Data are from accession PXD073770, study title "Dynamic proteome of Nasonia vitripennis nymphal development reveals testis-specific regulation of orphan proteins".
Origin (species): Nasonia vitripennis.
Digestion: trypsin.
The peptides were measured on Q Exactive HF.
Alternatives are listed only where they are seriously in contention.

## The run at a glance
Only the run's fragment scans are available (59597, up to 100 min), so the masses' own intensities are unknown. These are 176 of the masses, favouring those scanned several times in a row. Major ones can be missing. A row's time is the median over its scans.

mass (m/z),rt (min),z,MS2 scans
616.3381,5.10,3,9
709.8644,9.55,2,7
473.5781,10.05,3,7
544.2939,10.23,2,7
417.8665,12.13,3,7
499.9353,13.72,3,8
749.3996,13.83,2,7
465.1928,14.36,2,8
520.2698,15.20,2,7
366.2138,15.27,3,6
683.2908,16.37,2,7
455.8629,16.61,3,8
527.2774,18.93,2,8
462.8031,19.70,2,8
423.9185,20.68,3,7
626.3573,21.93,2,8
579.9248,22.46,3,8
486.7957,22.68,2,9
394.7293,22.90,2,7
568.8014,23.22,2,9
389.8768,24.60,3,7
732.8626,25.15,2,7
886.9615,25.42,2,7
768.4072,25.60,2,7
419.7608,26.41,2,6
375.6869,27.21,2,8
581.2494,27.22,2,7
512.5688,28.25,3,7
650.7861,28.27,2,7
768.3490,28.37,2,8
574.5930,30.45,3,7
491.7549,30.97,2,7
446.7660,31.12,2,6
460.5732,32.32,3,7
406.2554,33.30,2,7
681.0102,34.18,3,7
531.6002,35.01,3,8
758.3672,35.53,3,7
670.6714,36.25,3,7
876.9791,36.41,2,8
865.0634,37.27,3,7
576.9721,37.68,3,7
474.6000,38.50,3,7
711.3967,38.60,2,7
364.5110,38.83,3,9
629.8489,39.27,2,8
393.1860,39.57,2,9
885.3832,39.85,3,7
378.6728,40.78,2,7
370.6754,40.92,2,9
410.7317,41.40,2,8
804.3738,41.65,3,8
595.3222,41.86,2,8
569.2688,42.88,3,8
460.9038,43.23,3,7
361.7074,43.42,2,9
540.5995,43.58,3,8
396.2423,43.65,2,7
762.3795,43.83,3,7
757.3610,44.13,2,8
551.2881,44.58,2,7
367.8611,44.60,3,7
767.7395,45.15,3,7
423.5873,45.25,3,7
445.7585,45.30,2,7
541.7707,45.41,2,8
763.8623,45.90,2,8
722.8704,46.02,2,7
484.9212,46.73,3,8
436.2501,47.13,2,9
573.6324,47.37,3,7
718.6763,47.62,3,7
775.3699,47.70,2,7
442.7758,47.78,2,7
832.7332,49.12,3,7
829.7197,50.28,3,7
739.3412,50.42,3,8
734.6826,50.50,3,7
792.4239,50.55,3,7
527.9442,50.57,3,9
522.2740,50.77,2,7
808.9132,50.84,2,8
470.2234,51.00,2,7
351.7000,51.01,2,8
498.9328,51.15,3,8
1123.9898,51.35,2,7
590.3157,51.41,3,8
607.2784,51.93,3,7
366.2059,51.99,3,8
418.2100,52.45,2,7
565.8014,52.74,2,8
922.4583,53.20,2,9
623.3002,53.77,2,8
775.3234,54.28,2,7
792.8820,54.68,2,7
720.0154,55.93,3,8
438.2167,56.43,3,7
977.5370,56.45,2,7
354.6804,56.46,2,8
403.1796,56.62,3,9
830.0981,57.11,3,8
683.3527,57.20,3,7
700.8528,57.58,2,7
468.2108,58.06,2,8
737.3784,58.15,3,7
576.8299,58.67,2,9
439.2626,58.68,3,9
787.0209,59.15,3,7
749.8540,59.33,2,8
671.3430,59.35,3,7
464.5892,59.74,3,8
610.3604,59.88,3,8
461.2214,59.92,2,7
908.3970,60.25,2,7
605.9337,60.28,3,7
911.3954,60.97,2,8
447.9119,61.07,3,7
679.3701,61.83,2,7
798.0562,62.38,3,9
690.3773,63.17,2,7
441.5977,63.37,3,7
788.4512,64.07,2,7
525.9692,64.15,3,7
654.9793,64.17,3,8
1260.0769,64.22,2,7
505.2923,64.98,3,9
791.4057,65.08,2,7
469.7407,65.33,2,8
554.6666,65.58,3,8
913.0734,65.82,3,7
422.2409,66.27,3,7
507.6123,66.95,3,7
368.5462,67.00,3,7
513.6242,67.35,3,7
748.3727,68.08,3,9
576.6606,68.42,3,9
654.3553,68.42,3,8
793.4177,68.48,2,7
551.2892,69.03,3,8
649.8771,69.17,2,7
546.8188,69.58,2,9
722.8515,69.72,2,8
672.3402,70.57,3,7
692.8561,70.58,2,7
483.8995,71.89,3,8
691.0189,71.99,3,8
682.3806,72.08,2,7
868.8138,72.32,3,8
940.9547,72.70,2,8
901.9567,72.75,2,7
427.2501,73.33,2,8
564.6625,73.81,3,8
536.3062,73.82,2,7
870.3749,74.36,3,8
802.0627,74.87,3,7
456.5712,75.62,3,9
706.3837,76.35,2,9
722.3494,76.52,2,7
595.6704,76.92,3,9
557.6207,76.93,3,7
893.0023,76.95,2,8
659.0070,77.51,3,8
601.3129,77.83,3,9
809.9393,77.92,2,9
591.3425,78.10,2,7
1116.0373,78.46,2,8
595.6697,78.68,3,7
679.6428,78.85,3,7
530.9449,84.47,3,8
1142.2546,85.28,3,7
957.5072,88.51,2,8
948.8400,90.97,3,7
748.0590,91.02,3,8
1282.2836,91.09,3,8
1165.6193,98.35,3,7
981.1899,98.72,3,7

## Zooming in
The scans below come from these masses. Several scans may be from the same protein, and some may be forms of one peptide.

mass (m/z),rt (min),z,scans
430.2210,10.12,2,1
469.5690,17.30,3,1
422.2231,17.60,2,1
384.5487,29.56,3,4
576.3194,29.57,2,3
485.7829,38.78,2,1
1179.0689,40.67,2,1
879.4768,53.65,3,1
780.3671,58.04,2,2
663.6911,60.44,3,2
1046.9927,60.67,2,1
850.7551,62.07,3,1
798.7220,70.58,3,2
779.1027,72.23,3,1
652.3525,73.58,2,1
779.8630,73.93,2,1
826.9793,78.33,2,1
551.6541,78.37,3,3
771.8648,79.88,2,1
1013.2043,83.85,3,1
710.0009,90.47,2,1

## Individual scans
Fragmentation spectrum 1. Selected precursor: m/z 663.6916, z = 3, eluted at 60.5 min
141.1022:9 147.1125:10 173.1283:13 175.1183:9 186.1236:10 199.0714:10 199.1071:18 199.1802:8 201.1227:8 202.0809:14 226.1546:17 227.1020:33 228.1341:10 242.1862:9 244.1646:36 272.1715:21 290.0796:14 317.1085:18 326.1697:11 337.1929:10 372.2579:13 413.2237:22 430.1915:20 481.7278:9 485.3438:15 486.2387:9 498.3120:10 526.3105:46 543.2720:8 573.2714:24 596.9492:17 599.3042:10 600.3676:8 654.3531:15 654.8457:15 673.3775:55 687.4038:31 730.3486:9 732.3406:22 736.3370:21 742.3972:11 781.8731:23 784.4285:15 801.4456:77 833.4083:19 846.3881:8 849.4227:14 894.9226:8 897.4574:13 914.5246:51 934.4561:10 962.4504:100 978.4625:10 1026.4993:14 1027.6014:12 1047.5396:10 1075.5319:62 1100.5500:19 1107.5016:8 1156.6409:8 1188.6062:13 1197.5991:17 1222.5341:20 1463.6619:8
Fragment ions:
ion	m/z
y1 +K	147.11
y2 +P	244.16
y3 +K	372.26
y4 +L	485.34
y5 +D	600.37
y6 +S	687.40
y7 +N	801.45
y8 +L	914.52
y9 +L	1027.60
y10 +E	1156.64
b3 +RQQ	413.22
b4 +I	526.31
b5 +F	673.38
b5^2	337.19
b6 +C[Carbamidomethyl]	833.41
b7 +E	962.45
b7^2	481.73
b8 +L	1075.53
b9 +L	1188.61
y2-H2O	226.15
y7-NH3	784.43
a4	498.31
a7	934.46
a8	1047.54
int NS	202.08
int LN	228.13
int LK	242.19
int C[Carbamidomethyl]E	290.08
int NSD	317.11
int LNSD	430.19
Best hit: RQQIFC[Carbamidomethyl]ELLNSDLKPK (almost certain)
From: Uncharacterized protein (A0A7M7IP25)

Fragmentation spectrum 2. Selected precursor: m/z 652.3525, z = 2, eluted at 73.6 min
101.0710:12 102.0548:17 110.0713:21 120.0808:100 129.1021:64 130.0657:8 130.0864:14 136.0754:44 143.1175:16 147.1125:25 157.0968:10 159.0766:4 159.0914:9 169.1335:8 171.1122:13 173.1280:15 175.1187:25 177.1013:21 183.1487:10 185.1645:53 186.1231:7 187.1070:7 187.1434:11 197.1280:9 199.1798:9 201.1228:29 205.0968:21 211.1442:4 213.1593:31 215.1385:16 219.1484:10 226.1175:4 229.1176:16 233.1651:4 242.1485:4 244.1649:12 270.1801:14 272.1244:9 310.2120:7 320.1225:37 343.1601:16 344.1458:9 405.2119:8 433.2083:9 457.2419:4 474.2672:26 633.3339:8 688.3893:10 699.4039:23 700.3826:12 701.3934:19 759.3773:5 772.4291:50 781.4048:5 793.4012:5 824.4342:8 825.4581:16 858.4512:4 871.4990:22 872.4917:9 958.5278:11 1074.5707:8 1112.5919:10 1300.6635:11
Fragment ions:
ion	m/z
y1 +R	175.12
y4 +PTT	474.27
y6 +NL	701.39
y7 +A	772.43
y8 +V	871.50
b2 +GF	205.10
b3 +D	320.12
b4 +L	433.21
y4-NH3	457.24
a2	177.10
a4	405.21
immonium F	120.08
Best hit: GFDLVANLPTTR (almost certain)
From: SH2 domain-containing protein (A0A7M7G5P5)

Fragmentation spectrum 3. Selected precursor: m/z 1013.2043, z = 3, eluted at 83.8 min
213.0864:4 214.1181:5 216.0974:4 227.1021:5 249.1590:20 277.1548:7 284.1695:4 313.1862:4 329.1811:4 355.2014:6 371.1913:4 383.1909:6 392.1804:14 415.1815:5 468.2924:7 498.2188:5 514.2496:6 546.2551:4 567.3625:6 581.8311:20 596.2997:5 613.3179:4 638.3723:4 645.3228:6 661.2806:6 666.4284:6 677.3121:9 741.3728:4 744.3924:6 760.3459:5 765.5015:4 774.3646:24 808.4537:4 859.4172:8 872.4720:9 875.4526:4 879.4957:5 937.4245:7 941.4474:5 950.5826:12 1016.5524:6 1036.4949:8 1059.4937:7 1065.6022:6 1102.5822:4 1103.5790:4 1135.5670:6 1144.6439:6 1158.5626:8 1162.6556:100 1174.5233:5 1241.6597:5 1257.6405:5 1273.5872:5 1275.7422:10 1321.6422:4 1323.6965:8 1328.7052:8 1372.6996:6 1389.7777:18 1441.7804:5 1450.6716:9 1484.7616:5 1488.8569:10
Fragment ions:
ion	m/z
y2 +HK	284.17
y4 +LA	468.29
y5 +V	567.36
y6 +V	666.43
y7 +V	765.50
y10 +GGA	950.58
y11 +D	1065.60
y12 +P	1162.66
y12^2	581.83
y13 +L	1275.74
y13^2	638.37
y14 +N	1389.78
y15 +V	1488.86
y26^2	1323.70
b2 +LY	277.15
b3 +D	392.18
b7	774.36
b8 +Y	937.42
b9 +V	1036.49
b10 +V	1135.57
b12 +DA	1321.64
b13 +E	1450.67
y12-H2O	1144.64
y27-NH3^2	1372.70
a2	249.16
int DP	213.09
int VN	214.12
int PE	227.10
int VVN	313.19
int PEGV	383.19
int VDAE	415.18
int PEGVY	546.26
int PEGVYV	645.32
Best hit: LYDPEGVYVVDAEVVNLPDGGAVVVLAHK (almost certain)
From: Uncharacterized protein (A0A7M7IP25)

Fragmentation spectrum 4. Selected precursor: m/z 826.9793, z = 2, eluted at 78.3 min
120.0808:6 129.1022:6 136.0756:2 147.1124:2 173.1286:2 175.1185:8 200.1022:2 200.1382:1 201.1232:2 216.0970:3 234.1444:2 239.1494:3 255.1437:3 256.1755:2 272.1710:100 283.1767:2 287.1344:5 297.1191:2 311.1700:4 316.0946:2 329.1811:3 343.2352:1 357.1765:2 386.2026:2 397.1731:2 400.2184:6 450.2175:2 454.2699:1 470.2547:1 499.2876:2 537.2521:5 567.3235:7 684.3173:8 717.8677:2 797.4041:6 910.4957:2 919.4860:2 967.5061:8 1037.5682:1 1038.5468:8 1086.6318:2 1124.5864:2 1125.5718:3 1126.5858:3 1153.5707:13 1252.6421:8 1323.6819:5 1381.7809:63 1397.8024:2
Fragment ions:
ion	m/z
y1 +R	175.12
y2 +P	272.17
y9	1086.63
b2 +VR	256.18
b5 +PVD	567.32
b12	1381.78
y2-NH3	255.14
b2-NH3	239.15
b9-NH3	1037.57
int DQL	357.18
immonium F	120.08
Best hit: VRPVDQLFVIVDPR (highly likely)
From: Uncharacterized protein (A0A7M7IP25)
Further peaks fit a co-eluting peptide: ISQAVDAGIIFSTDSK/2 at m/z 826.43, with y1 147.11, b2 201.12, y2 234.14, b3 329.18, b4 400.22, y4 450.22, b5 499.29, y5 537.25, y6 684.32, y7 797.40, y9 967.51, y10 1038.55, y11 1153.57, y12 1252.64, y13 1323.68

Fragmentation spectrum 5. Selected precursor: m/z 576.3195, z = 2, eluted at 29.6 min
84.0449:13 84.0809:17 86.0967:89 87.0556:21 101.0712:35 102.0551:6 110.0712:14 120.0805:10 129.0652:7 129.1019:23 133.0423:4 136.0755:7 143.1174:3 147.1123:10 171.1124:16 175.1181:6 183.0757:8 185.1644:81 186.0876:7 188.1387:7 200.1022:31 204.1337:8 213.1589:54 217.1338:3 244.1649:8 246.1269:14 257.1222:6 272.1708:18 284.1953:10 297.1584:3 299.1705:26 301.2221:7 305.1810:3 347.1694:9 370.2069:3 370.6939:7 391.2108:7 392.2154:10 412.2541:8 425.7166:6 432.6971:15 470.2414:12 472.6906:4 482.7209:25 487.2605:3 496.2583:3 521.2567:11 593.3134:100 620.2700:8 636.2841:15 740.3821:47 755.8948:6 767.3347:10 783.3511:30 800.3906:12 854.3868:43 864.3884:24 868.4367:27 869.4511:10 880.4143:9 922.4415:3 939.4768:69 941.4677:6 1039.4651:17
Fragment ions:
ion	m/z
y1 +R	175.12
y2 +P	272.17
y4 +SH	496.26
y5 +P	593.31
y5^2	297.16
y6 +F	740.38
y6^2	370.69
y7 +Q	868.44
y8 +A	939.48
y8^2	470.24
b2 +IV	213.16
b3 +A	284.20
b4 +Q	412.25
y7-H2O^2	425.72
y8-NH3	922.44
a2	185.16
int AQ	200.10
int AQF	347.17
immonium Q-NH3	84.04
immonium L/I	86.10
immonium Q	101.07
immonium H	110.07
immonium F	120.08
Best hit: IVAQFPSHPR (almost certain)
From: Uncharacterized protein (A0A7M7IP25)
Further peaks fit a co-eluting peptide: LGQAFDESTGK/2 at m/z 576.78, with y1 147.11, b2 171.11, y2 204.13, b3 299.17, y3 305.18, b4 370.21, y4 392.22, y5 521.26, y6 636.28, y7 783.35, y8 854.39, y10 1039.47

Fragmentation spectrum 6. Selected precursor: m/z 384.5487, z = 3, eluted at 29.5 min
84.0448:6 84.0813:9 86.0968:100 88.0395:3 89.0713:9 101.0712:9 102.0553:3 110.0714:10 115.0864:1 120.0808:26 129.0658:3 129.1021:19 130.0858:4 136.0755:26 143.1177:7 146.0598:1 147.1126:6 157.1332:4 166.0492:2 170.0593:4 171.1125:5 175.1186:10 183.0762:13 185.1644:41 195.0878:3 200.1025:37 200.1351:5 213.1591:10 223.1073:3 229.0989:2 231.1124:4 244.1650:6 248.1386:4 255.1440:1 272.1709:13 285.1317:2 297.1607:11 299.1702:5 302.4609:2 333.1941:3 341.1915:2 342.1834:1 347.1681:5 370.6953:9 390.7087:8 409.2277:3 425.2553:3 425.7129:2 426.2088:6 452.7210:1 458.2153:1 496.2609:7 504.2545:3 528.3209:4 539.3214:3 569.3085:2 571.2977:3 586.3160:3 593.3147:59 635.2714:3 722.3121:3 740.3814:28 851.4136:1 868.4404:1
Same neutral mass as scan 5, at another charge and at about the same time. Shared peaks include that scan's y1, y2, y4, y5, y5^2, y6, y6^2 and y7.
Fragment ions:
ion	m/z
y1 +R	175.12
y2 +P	272.17
y3 +H	409.23
y4 +S	496.26
y5 +P	593.31
y5^2	297.16
y6 +F	740.38
y6^2	370.70
y7 +Q	868.44
b2 +IV	213.16
y2-NH3	255.14
y7-NH3	851.41
y7-NH3^2	426.21
a2	185.16
int VA-CO	143.12
int VA	171.11
int AQ	200.10
int VAQ	299.17
int AQF	347.17
immonium Q-NH3	84.04
immonium L/I	86.10
immonium Q	101.07
immonium H	110.07
immonium F	120.08
Best hit: IVAQFPSHPR (almost certain)
From: Uncharacterized protein (A0A7M7IP25)

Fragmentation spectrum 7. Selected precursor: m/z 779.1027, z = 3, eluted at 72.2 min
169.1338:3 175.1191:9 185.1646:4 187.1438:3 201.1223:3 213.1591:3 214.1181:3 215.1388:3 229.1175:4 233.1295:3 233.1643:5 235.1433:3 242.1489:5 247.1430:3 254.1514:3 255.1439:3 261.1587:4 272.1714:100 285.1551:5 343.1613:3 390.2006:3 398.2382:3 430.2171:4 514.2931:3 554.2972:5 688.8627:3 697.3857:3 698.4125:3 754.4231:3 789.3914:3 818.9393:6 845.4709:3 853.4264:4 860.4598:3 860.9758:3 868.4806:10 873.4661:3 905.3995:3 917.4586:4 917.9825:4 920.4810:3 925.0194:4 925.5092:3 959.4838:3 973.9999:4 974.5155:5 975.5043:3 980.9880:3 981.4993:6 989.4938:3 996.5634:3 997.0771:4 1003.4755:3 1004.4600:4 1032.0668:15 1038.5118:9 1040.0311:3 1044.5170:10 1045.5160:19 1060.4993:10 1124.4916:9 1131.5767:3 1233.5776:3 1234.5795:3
Fragment ions:
ion	m/z
y1 +R	175.12
y2 +P	272.17
y6	698.41
y17^2	996.56
b2 +ID	229.12
b3 +N	343.16
b12^2	688.86
b14^2 +LF	818.94
b15^2 +V	868.48
b16^2 +I	925.02
b18^2 +VD	1032.07
y2-NH3	255.14
b8-NH3	920.48
a2	201.12
int VI-CO	185.16
int VI	213.16
int LF-CO	233.16
int QL	242.15
int FV	247.14
int LF	261.16
Best hit: IDNPNKVRPVDQLFVIVDPR as its M+1 isotope (highly likely)
From: Uncharacterized protein (A0A7M7IP25)

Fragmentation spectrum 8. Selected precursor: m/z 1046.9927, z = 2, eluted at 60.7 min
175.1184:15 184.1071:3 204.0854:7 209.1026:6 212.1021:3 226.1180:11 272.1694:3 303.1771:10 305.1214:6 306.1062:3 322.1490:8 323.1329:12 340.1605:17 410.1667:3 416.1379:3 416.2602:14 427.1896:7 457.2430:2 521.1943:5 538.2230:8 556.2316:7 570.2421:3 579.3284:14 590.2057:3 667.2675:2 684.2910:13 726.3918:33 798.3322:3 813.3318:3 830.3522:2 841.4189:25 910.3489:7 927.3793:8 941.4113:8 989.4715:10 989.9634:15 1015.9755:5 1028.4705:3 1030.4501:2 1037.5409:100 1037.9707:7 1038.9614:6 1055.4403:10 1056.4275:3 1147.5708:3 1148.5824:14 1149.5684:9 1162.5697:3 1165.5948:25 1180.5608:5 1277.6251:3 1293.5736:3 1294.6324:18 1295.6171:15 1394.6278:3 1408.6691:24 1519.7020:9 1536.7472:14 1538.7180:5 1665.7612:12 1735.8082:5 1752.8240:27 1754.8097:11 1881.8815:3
Fragment ions:
ion	m/z
y1 +R	175.12
y2 +Q	303.18
y3 +L	416.26
y4 +Y	579.33
y5 +F	726.39
y6 +D	841.42
y8 +PV	1037.54
y9 +Q	1165.59
y10 +E	1294.63
y11 +N	1408.67
y12 +Q	1536.75
y13 +E	1665.76
y14 +S	1752.82
y16^2 +PQ	989.47
b2 +NP	212.10
b3 +Q	340.16
b4 +S	427.19
b5 +E	556.23
b6 +Q	684.29
b7 +N	798.33
b8 +E	927.38
b9 +Q	1055.44
y9-H2O	1147.57
y9-NH3	1148.58
y10-NH3	1277.63
y12-NH3	1519.70
y14-NH3	1735.81
b3-H2O	322.15
b3-NH3	323.13
b4-NH3	410.17
b5-H2O	538.22
b6-NH3	667.27
b8-NH3	910.35
a2	184.11
precursor-NH3^2	1037.97
int PQ	226.12
Best hit: NPQSEQNEQPVDFYLQR as its M+1 isotope (almost certain)
From: Uncharacterized protein (A0A7M7IP25)

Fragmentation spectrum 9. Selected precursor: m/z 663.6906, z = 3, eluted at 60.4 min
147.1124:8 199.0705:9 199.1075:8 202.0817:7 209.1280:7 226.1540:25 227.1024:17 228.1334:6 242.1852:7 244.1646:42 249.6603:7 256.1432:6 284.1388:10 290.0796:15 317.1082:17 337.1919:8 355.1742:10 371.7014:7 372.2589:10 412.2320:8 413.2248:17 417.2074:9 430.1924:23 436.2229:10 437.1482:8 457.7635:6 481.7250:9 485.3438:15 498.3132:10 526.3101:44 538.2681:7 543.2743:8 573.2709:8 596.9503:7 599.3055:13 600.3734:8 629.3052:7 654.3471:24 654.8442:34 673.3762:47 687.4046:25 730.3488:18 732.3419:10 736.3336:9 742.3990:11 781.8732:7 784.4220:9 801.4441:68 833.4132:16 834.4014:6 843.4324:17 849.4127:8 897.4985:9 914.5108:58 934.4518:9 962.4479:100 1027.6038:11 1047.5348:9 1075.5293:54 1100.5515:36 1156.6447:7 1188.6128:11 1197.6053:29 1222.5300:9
Same precursor as scan 1 and at about the same time. Recurring here: that scan's y2, y3, y4, y5, y6, y7, y9 and y10.
Fragment ions:
ion	m/z
y1 +K	147.11
y2 +P	244.16
y3 +K	372.26
y4 +L	485.34
y5 +D	600.37
y6 +S	687.40
y7 +N	801.44
y8^2 +L	457.76
y9 +L	1027.60
y10 +E	1156.64
b3 +RQQ	413.22
b4 +I	526.31
b5 +F	673.38
b5^2	337.19
b6 +C[Carbamidomethyl]	833.41
b6^2	417.21
b7 +E	962.45
b7^2	481.73
b8 +L	1075.53
b8^2	538.27
b9 +L	1188.61
y7-NH3	784.42
y8-NH3	897.50
a4	498.31
a7	934.45
a8	1047.53
int NS	202.08
int LN	228.13
int LK	242.19
int C[Carbamidomethyl]E	290.08
int NSD	317.11
int LNSD	430.19
int FC[Carbamidomethyl]E	437.15
Best hit: RQQIFC[Carbamidomethyl]ELLNSDLKPK (almost certain)
From: Uncharacterized protein (A0A7M7IP25)
Further peaks fit a co-eluting peptide: KPWALTFSYGR/2 at m/z 663.35, with b2 226.15, b3 412.23, y5 629.31, y6 730.35, y7 843.43, y9 1100.55, y10 1197.61

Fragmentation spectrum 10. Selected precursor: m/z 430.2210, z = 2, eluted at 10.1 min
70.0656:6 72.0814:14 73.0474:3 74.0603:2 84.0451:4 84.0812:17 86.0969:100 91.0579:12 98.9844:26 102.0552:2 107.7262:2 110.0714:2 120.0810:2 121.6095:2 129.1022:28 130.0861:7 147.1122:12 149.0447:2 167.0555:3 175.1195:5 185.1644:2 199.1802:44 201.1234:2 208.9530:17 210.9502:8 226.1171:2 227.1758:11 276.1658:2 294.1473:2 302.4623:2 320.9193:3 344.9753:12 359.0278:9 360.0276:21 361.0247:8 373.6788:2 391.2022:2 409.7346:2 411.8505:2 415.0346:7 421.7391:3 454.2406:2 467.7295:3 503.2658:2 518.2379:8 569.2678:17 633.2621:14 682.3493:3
Fragment ions:
ion	m/z
y1 +K	147.11
y2 +M[Oxidation]	294.15
y4 +SH	518.24
y5 +D	633.26
y6^2 +L	373.68
b2 +LL	227.18
y1-H2O	129.10
y1-NH3	130.09
y4-CH4SO	454.24
y5-CH4SO	569.27
y6-CH4SO	682.35
a2	199.18
immonium K-NH3	84.08
immonium L/I	86.10
immonium H	110.07
Best hit: LLDSHM[Oxidation]K (almost certain)
From: Uncharacterized protein (A0A7M7IP25)

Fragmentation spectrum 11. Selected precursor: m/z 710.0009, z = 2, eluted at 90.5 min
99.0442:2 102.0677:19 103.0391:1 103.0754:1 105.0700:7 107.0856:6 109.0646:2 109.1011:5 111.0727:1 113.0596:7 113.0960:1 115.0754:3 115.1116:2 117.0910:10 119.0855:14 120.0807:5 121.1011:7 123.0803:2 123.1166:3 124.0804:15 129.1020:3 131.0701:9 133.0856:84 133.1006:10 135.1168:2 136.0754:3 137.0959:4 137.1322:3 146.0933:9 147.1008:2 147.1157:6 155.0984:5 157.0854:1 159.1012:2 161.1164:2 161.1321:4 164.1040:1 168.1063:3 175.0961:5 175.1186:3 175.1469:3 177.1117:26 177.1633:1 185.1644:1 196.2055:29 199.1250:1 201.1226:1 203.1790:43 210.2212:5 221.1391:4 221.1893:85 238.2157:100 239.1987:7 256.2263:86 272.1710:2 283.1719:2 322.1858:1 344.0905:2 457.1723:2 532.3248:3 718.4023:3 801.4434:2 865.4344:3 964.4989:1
Fragment ions: -
Best hit: unidentified

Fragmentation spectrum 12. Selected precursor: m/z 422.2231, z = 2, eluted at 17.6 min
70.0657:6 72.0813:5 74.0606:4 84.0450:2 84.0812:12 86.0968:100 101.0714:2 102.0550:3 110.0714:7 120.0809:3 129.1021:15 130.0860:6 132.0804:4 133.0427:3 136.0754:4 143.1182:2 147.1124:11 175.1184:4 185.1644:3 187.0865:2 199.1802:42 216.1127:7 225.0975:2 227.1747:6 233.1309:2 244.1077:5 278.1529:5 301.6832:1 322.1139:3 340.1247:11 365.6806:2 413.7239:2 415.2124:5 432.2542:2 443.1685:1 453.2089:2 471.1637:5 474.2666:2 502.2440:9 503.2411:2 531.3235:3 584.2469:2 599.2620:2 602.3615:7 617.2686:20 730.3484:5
Relative to scan 10, the neutral mass is about 16.00 Da lighter. The peaks in common include scan 10's b2 and y1. Moved by the same mass, divided by the ion's charge: that scan's y2 to 278.15, y4 to 502.24, y5 to 617.27, y6^2 to 365.68.
Fragment ions:
ion	m/z
y1 +K	147.11
y2 +M	278.15
y3 +H	415.21
y4 +S	502.24
y5 +D	617.27
y6 +L	730.35
y6^2	365.68
b2 +LL	227.17
y1-H2O	129.10
y1-NH3	130.09
y5-H2O	599.26
a2	199.18
int SH	225.10
int DSH-H2O	322.11
int DSH	340.12
int LDSH	453.21
int DSHM	471.16
immonium K-NH3	84.08
immonium L/I	86.10
immonium H	110.07
Best hit: LLDSHMK (almost certain)
From: Uncharacterized protein (A0A7M7IP25)

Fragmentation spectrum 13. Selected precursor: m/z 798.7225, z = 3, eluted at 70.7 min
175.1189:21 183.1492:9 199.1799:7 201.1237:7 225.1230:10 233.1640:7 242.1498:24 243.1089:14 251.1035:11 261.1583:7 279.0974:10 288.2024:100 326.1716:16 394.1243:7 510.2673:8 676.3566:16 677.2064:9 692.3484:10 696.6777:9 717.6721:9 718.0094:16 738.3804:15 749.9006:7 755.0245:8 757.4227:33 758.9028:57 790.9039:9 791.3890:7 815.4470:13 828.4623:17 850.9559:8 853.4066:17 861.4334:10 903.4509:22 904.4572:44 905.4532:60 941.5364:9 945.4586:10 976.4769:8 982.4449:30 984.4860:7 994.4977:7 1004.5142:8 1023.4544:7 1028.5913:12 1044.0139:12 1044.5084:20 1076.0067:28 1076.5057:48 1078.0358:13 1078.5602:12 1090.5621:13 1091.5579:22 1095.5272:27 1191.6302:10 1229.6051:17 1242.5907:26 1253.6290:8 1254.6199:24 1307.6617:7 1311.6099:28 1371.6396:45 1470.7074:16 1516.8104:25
Fragment ions:
ion	m/z
y1 +R	175.12
y2 +I	288.20
y6	757.42
y7 +A	828.46
y8 +L	941.54
y9 +S	1028.59
y10 +Y	1191.63
y13 +PLD	1516.81
y13^2	758.90
y14^2 +I	815.45
y15^2 +A	850.96
b2 +YD	279.10
b3 +D	394.12
y13-H2O^2	749.90
b6-NH3	677.21
a2	251.10
int PLD	326.17
Best hit: YDDNGEAIPLDYSLAPEKDIR (almost certain)
From: Uncharacterized protein (A0A7M7IP25)

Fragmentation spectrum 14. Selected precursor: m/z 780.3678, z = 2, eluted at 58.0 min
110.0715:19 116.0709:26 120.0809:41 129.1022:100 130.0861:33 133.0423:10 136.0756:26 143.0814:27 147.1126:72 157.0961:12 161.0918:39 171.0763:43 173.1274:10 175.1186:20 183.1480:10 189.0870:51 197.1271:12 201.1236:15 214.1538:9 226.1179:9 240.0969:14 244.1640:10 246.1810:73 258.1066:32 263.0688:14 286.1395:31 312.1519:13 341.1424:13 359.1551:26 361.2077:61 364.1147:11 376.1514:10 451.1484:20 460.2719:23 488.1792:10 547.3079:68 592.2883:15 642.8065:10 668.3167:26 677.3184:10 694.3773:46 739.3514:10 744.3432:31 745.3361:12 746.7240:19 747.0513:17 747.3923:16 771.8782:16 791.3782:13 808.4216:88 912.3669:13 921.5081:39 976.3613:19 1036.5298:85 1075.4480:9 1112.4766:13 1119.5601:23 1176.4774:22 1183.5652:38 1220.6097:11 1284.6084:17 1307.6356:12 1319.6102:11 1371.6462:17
Fragment ions:
ion	m/z
y1 +K	147.11
y2 +V	246.18
y3 +D	361.21
y4 +V	460.27
y5 +S	547.31
y6 +F	694.38
y7 +N	808.42
y8 +L	921.51
y9 +D	1036.53
y10 +M[Oxidation]	1183.57
y10^2	592.29
y11 +T	1284.61
y11^2	642.81
y12 +S	1371.65
b2 +ST	189.09
y1-H2O	129.10
y1-NH3	130.09
y10-CH4SO	1119.56
y11-CH4SO	1220.61
y12-H2O^2	677.32
b2-H2O	171.08
b3-H2O	258.11
b4-H2O	359.16
a2	161.09
int M[Oxidation]D	263.07
int TM[Oxidation]D	364.11
int M[Oxidation]DL	376.15
int STM[Oxidation]D	451.15
immonium F	120.08
Best hit: STSTM[Oxidation]DLNFSVDVK (almost certain)
From: Uncharacterized protein (A0A7M7IP25)

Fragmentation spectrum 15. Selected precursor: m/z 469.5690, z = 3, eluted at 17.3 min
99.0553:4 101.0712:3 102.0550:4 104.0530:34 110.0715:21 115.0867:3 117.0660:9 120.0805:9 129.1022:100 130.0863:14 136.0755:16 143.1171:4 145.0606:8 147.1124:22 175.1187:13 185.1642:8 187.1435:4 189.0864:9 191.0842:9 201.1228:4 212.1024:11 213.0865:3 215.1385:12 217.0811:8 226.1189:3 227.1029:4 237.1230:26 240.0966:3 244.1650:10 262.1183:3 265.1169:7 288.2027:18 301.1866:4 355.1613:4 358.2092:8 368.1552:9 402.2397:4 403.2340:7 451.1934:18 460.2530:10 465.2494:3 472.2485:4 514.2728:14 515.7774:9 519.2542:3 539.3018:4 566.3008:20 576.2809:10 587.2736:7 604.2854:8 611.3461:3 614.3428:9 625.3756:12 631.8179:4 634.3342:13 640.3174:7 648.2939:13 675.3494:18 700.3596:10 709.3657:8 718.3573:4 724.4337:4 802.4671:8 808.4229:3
Fragment ions:
ion	m/z
y1 +K	147.11
y3 +PN	358.21
y4 +N	472.25
y5 +D	587.27
y6 +I	700.36
y8^2 +TK	465.25
y9^2 +T	515.78
y10^2 +T	566.30
y11^2 +M	631.82
y12^2 +S	675.35
b2 +GS	145.06
y1-H2O	129.10
y1-NH3	130.09
a2	117.07
immonium M	104.05
Best hit: GSMTTTKIDNPNK (almost certain)
From: Uncharacterized protein (A0A7M7IP25)

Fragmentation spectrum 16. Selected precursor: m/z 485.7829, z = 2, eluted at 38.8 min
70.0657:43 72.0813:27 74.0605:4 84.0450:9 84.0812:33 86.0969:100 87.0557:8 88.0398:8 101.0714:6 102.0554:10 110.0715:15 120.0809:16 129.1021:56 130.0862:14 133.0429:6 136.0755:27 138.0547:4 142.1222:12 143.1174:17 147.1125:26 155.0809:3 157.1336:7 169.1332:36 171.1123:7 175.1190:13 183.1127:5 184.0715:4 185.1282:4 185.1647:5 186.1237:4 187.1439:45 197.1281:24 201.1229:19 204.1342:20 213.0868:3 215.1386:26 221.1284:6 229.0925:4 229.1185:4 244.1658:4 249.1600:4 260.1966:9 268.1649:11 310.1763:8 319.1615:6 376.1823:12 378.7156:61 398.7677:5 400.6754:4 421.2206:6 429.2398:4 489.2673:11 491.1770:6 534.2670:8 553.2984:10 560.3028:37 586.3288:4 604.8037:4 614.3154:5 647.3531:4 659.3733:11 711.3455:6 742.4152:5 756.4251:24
Fragment ions:
ion	m/z
y1 +K	147.11
y2 +G	204.13
y3 +N[Deamidated]	319.16
y4 +G	376.18
y5 +L	489.27
y6 +A	560.30
y7 +V	659.37
y8 +P	756.43
y8^2	378.72
y9^2 +T	429.24
b2 +IT	215.14
y1-H2O	129.10
y1-NH3	130.09
y2-H2O	186.12
b2-H2O	197.13
a2	187.14
int VA-CO	143.12
int AL-CO	157.13
int VA	171.11
int AL	185.13
int PVA	268.16
int PVALGN[Deamidated]	553.30
immonium P	70.07
immonium V	72.08
immonium T	74.06
immonium K-NH3	84.08
immonium L/I	86.10
Best hit: ITPVALGN[Deamidated]GK (almost certain)
From: Uncharacterized protein (A0A7M7IP25)

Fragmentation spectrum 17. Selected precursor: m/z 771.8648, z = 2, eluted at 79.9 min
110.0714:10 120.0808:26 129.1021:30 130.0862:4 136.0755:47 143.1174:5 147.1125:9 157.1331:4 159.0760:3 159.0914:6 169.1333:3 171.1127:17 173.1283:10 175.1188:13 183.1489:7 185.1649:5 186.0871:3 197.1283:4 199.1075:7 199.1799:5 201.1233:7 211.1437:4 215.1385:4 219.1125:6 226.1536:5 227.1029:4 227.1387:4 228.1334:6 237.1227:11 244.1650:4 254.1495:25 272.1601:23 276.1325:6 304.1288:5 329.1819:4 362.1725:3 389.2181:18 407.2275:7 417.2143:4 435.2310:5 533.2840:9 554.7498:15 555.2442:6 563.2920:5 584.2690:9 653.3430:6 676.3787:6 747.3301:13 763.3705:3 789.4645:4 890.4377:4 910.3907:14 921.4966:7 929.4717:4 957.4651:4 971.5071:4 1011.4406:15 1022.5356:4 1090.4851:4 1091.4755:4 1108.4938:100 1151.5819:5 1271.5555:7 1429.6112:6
Fragment ions:
ion	m/z
y1 +R	175.12
y4 +FMM	584.27
y5 +Y	747.33
y6 +Y	910.39
y7 +T	1011.44
y8 +P	1108.49
y8^2	554.75
y9 +Y	1271.56
b2 +IG	171.11
b3 +T	272.16
y8-H2O	1090.49
y8-NH3	1091.48
b3-H2O	254.15
b4-H2O	417.21
a2	143.12
a3	244.17
int GT	159.08
int PT	199.11
int TYP	362.17
immonium F	120.08
immonium Y	136.08
Best hit: IGTYPTYYFMMR (highly likely)
From: Uncharacterized protein (A0A7M7IP25)

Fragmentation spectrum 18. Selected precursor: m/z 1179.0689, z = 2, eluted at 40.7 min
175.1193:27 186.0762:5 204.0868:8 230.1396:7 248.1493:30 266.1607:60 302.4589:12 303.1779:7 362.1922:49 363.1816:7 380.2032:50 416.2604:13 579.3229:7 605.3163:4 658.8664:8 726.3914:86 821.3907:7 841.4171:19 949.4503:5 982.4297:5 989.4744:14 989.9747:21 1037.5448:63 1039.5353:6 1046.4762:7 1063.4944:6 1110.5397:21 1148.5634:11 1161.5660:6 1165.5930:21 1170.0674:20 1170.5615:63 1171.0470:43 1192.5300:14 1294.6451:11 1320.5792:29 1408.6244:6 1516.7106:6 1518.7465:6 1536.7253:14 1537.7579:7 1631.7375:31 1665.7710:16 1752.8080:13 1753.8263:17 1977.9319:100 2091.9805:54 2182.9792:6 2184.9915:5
Fragment ions:
ion	m/z
y1 +R	175.12
y2 +Q	303.18
y3 +L	416.26
y4 +Y	579.32
y5 +F	726.39
y6 +D	841.42
y8 +PV	1037.54
y9 +Q	1165.59
y10 +E	1294.65
y12 +QN	1536.73
y13 +E	1665.77
y14 +S	1752.81
y16 +PQ	1977.93
y16^2	989.47
y17 +N	2091.98
y17^2	1046.48
y18^2 +K	1110.54
b2 +HK	266.16
b3 +N	380.20
b5 +PQ	605.32
b7 +SE	821.39
b8 +Q	949.45
b9 +N	1063.49
b10 +E	1192.53
b11 +Q	1320.58
b13 +PV	1516.71
b14 +D	1631.74
b18	2182.98
y9-NH3	1148.56
y12-H2O	1518.75
b2-H2O	248.15
b3-H2O	362.19
b3-NH3	363.18
precursor-H2O^2	1170.07
precursor-NH3^2	1170.56
y16^2 13C	989.97
y14 13C	1753.83
Best hit: HKNPQSEQNEQPVDFYLQR (almost certain)
From: Uncharacterized protein (A0A7M7IP25)

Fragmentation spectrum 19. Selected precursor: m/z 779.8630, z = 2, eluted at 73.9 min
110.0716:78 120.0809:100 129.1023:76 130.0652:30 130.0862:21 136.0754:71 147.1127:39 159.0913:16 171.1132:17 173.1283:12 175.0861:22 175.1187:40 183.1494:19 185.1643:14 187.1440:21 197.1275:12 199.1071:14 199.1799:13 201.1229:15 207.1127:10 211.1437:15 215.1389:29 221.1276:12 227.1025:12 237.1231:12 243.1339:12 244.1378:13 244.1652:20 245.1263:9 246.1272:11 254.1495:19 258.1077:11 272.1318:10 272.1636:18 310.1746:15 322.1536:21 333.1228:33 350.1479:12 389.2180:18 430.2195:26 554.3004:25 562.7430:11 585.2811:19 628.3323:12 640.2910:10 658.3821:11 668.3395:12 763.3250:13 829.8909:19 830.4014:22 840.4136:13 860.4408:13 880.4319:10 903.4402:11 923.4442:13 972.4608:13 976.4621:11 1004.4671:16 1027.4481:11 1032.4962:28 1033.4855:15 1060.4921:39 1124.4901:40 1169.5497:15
Compared with scan 17, this peptide measures about 16.00 Da heavier. The peaks in common include scan 17's b2, b3 and y1. Shifted by that mass, divided by the ion's charge: scan 17's y5 to 763.33, y7 to 1027.45, y8 to 1124.49, y8^2 to 562.74.
Fragment ions:
ion	m/z
y1 +R	175.12
y2 +M[Oxidation]	322.15
y5 +YFM	763.33
y7 +TY	1027.45
y8 +P	1124.49
y8^2	562.74
b2 +IG	171.11
b3 +T	272.16
y8-CH4SO	1060.49
b3-H2O	254.15
a3	244.17
immonium F	120.08
immonium Y	136.08
Best hit: IGTYPTYYFMM[Oxidation]R (more likely than not); or IGTYPTYYFM[Oxidation]MR (less likely)
Same sequence; the site is what is uncertain.
From: Uncharacterized protein (A0A7M7IP25)

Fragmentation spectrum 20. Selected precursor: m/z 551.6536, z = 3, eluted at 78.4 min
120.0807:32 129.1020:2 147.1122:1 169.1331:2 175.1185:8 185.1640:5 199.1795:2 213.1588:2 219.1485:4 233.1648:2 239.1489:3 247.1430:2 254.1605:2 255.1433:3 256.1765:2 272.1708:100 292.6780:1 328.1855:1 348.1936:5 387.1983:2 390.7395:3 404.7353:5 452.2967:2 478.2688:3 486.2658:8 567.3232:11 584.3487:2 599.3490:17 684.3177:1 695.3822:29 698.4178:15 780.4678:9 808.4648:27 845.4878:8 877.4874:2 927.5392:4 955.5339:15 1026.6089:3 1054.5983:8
The same neutral mass as scan 4, in a different charge state and at about the same time. Recurring here: that scan's b2, b5, y1 and y2.
Fragment ions:
ion	m/z
y1 +R	175.12
y2 +P	272.17
y3 +D	387.20
y4 +V	486.27
y5 +I	599.35
y6 +V	698.42
y7 +F	845.49
b2 +VR	256.18
b4 +PV	452.30
b5 +D	567.32
b6 +Q	695.38
b6^2	348.19
b7 +L	808.46
b7^2	404.74
b8 +F	955.53
b8^2	478.27
b9 +V	1054.60
b10^2 +I	584.35
y2-H2O	254.16
y2-NH3	255.14
b2-NH3	239.15
b2-NH3^2	120.08
a7	780.47
a8	927.54
a9	1026.61
int VI-CO	185.16
int VI	213.16
int FV-CO	219.15
int FV	247.14
int IVD	328.19
Best hit: VRPVDQLFVIVDPR (almost certain)
From: Uncharacterized protein (A0A7M7IP25)

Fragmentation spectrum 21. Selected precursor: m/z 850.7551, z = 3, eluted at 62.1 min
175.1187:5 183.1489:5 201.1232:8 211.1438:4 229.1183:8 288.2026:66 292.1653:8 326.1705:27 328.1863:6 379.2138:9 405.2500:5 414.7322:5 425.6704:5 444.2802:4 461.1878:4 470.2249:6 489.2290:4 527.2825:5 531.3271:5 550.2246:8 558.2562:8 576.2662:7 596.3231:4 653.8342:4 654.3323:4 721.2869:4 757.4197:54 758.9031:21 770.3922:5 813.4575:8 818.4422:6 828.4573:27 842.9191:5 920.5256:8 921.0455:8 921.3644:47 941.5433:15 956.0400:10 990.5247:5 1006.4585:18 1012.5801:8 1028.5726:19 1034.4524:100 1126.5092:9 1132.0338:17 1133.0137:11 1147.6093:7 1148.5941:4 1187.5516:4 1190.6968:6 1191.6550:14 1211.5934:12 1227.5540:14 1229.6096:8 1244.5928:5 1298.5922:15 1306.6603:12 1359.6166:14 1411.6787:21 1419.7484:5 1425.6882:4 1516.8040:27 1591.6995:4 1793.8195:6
Compared with scan 13, the neutral mass is about 156.10 Da heavier. The peaks in common include that scan's y1, y2, y6, y7, y8, y9, y13 and y13^2. Moved by the same mass: that scan's b3 to 550.22 (b4 here).
Fragment ions:
ion	m/z
y1 +R	175.12
y2 +I	288.20
y4 +KD	531.33
y6 +PE	757.42
y6^2	379.21
y7 +A	828.46
y7^2	414.73
y8 +L	941.54
y9 +S	1028.57
y10^2 +Y	596.32
y11 +D	1306.66
y11^2	653.83
y12 +L	1419.75
y13 +P	1516.80
y13^2	758.90
b4	550.22
b6 +NG	721.29
b7^2 +E	425.67
b8 +A	921.36
b8^2	461.19
b9 +I	1034.45
b11 +PL	1244.59
b12 +D	1359.62
b16	1793.82
b20^2	1132.03
b11-NH3	1227.55
b14-H2O	1591.70
a9	1006.46
int IP-CO	183.15
int SL	201.12
int IP	211.14
int LD	229.12
int PLD	326.17
int PEKD	470.22
int PLDYS	576.27
y11^2 13C	654.33
Best hit: RYDDNGEAIPLDYSLAPEKDIR (almost certain)
From: Uncharacterized protein (A0A7M7IP25)

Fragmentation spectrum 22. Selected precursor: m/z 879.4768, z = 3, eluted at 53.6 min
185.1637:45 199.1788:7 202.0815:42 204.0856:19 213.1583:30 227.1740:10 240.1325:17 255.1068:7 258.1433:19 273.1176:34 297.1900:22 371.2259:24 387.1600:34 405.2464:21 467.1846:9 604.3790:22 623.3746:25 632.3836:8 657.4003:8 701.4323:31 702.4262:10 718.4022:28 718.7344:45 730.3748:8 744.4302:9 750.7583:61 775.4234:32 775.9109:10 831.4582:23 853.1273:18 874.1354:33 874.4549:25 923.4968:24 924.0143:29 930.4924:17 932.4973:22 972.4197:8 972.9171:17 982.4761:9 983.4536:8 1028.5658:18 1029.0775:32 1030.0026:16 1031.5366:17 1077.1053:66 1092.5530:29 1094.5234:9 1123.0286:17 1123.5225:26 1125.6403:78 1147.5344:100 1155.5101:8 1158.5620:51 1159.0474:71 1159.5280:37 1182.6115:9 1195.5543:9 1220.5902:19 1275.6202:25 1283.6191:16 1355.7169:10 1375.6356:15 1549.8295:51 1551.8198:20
Fragment ions:
ion	m/z
y6	730.37
y8 +TV	930.49
y9 +T	1031.54
y12 +PNI	1355.72
y14 +PP	1549.83
y14^2	775.42
y17^2 +PAK	923.50
y19^2 +PL	1028.57
y20^2 +P	1077.11
y21^2 +P	1125.64
b2 +NS	202.08
b3 +A	273.12
b4 +N	387.16
b3-H2O	255.11
b5-NH3	467.18
int PAK	297.19
int PPPL	405.25
int PPLPAK	604.38
Best hit: NSANPPPLPAKPPPNITTVQNNLNK (highly likely)
From: SH2 domain-containing protein (A0A7M7G5P5)

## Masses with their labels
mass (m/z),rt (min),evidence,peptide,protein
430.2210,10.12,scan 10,LLDSHM[Oxidation]K,Uncharacterized protein (A0A7M7IP25)
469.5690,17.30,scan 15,GSMTTTKIDNPNK,Uncharacterized protein (A0A7M7IP25)
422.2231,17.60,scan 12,LLDSHMK,Uncharacterized protein (A0A7M7IP25)
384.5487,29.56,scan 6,IVAQFPSHPR,Uncharacterized protein (A0A7M7IP25)
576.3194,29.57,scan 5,IVAQFPSHPR,Uncharacterized protein (A0A7M7IP25)
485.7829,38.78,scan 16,ITPVALGN[Deamidated]GK,Uncharacterized protein (A0A7M7IP25)
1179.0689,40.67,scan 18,HKNPQSEQNEQPVDFYLQR,Uncharacterized protein (A0A7M7IP25)
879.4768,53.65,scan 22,NSANPPPLPAKPPPNITTVQNNLNK,SH2 domain-containing protein (A0A7M7G5P5)
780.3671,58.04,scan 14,STSTM[Oxidation]DLNFSVDVK,Uncharacterized protein (A0A7M7IP25)
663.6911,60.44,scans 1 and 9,RQQIFC[Carbamidomethyl]ELLNSDLKPK,Uncharacterized protein (A0A7M7IP25)
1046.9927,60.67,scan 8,NPQSEQNEQPVDFYLQR as its M+1 isotope,Uncharacterized protein (A0A7M7IP25)
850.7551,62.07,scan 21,RYDDNGEAIPLDYSLAPEKDIR,Uncharacterized protein (A0A7M7IP25)
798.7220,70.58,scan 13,YDDNGEAIPLDYSLAPEKDIR,Uncharacterized protein (A0A7M7IP25)
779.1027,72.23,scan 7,IDNPNKVRPVDQLFVIVDPR as its M+1 isotope,Uncharacterized protein (A0A7M7IP25)
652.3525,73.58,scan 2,GFDLVANLPTTR,SH2 domain-containing protein (A0A7M7G5P5)
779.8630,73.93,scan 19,IGTYPTYYFMM[Oxidation]R (site uncertain),Uncharacterized protein (A0A7M7IP25)
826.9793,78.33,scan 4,VRPVDQLFVIVDPR,Uncharacterized protein (A0A7M7IP25)
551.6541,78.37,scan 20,VRPVDQLFVIVDPR,Uncharacterized protein (A0A7M7IP25)
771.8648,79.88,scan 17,IGTYPTYYFMMR,Uncharacterized protein (A0A7M7IP25)
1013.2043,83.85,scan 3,LYDPEGVYVVDAEVVNLPDGGAVVVLAHK,Uncharacterized protein (A0A7M7IP25)
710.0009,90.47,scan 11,unknown,-

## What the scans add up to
- Scans 1, 3, 4, 5, 6, 7, 8, 9, 10, 12, 13, 14, 15, 16, 17, 18, 19, 20 and 21: 14 peptides of Uncharacterized protein (A0A7M7IP25). These scans cover residues 92-101, 106-132, 139-148, 180-201, 232-238, 277-292, 297-344, 357-368 and 389-402 of its 408 residues.
- Scans 2 and 22: 2 peptides of SH2 domain-containing protein (A0A7M7G5P5). These scans cover residues 365-376 and 468-492 of its 650 residues.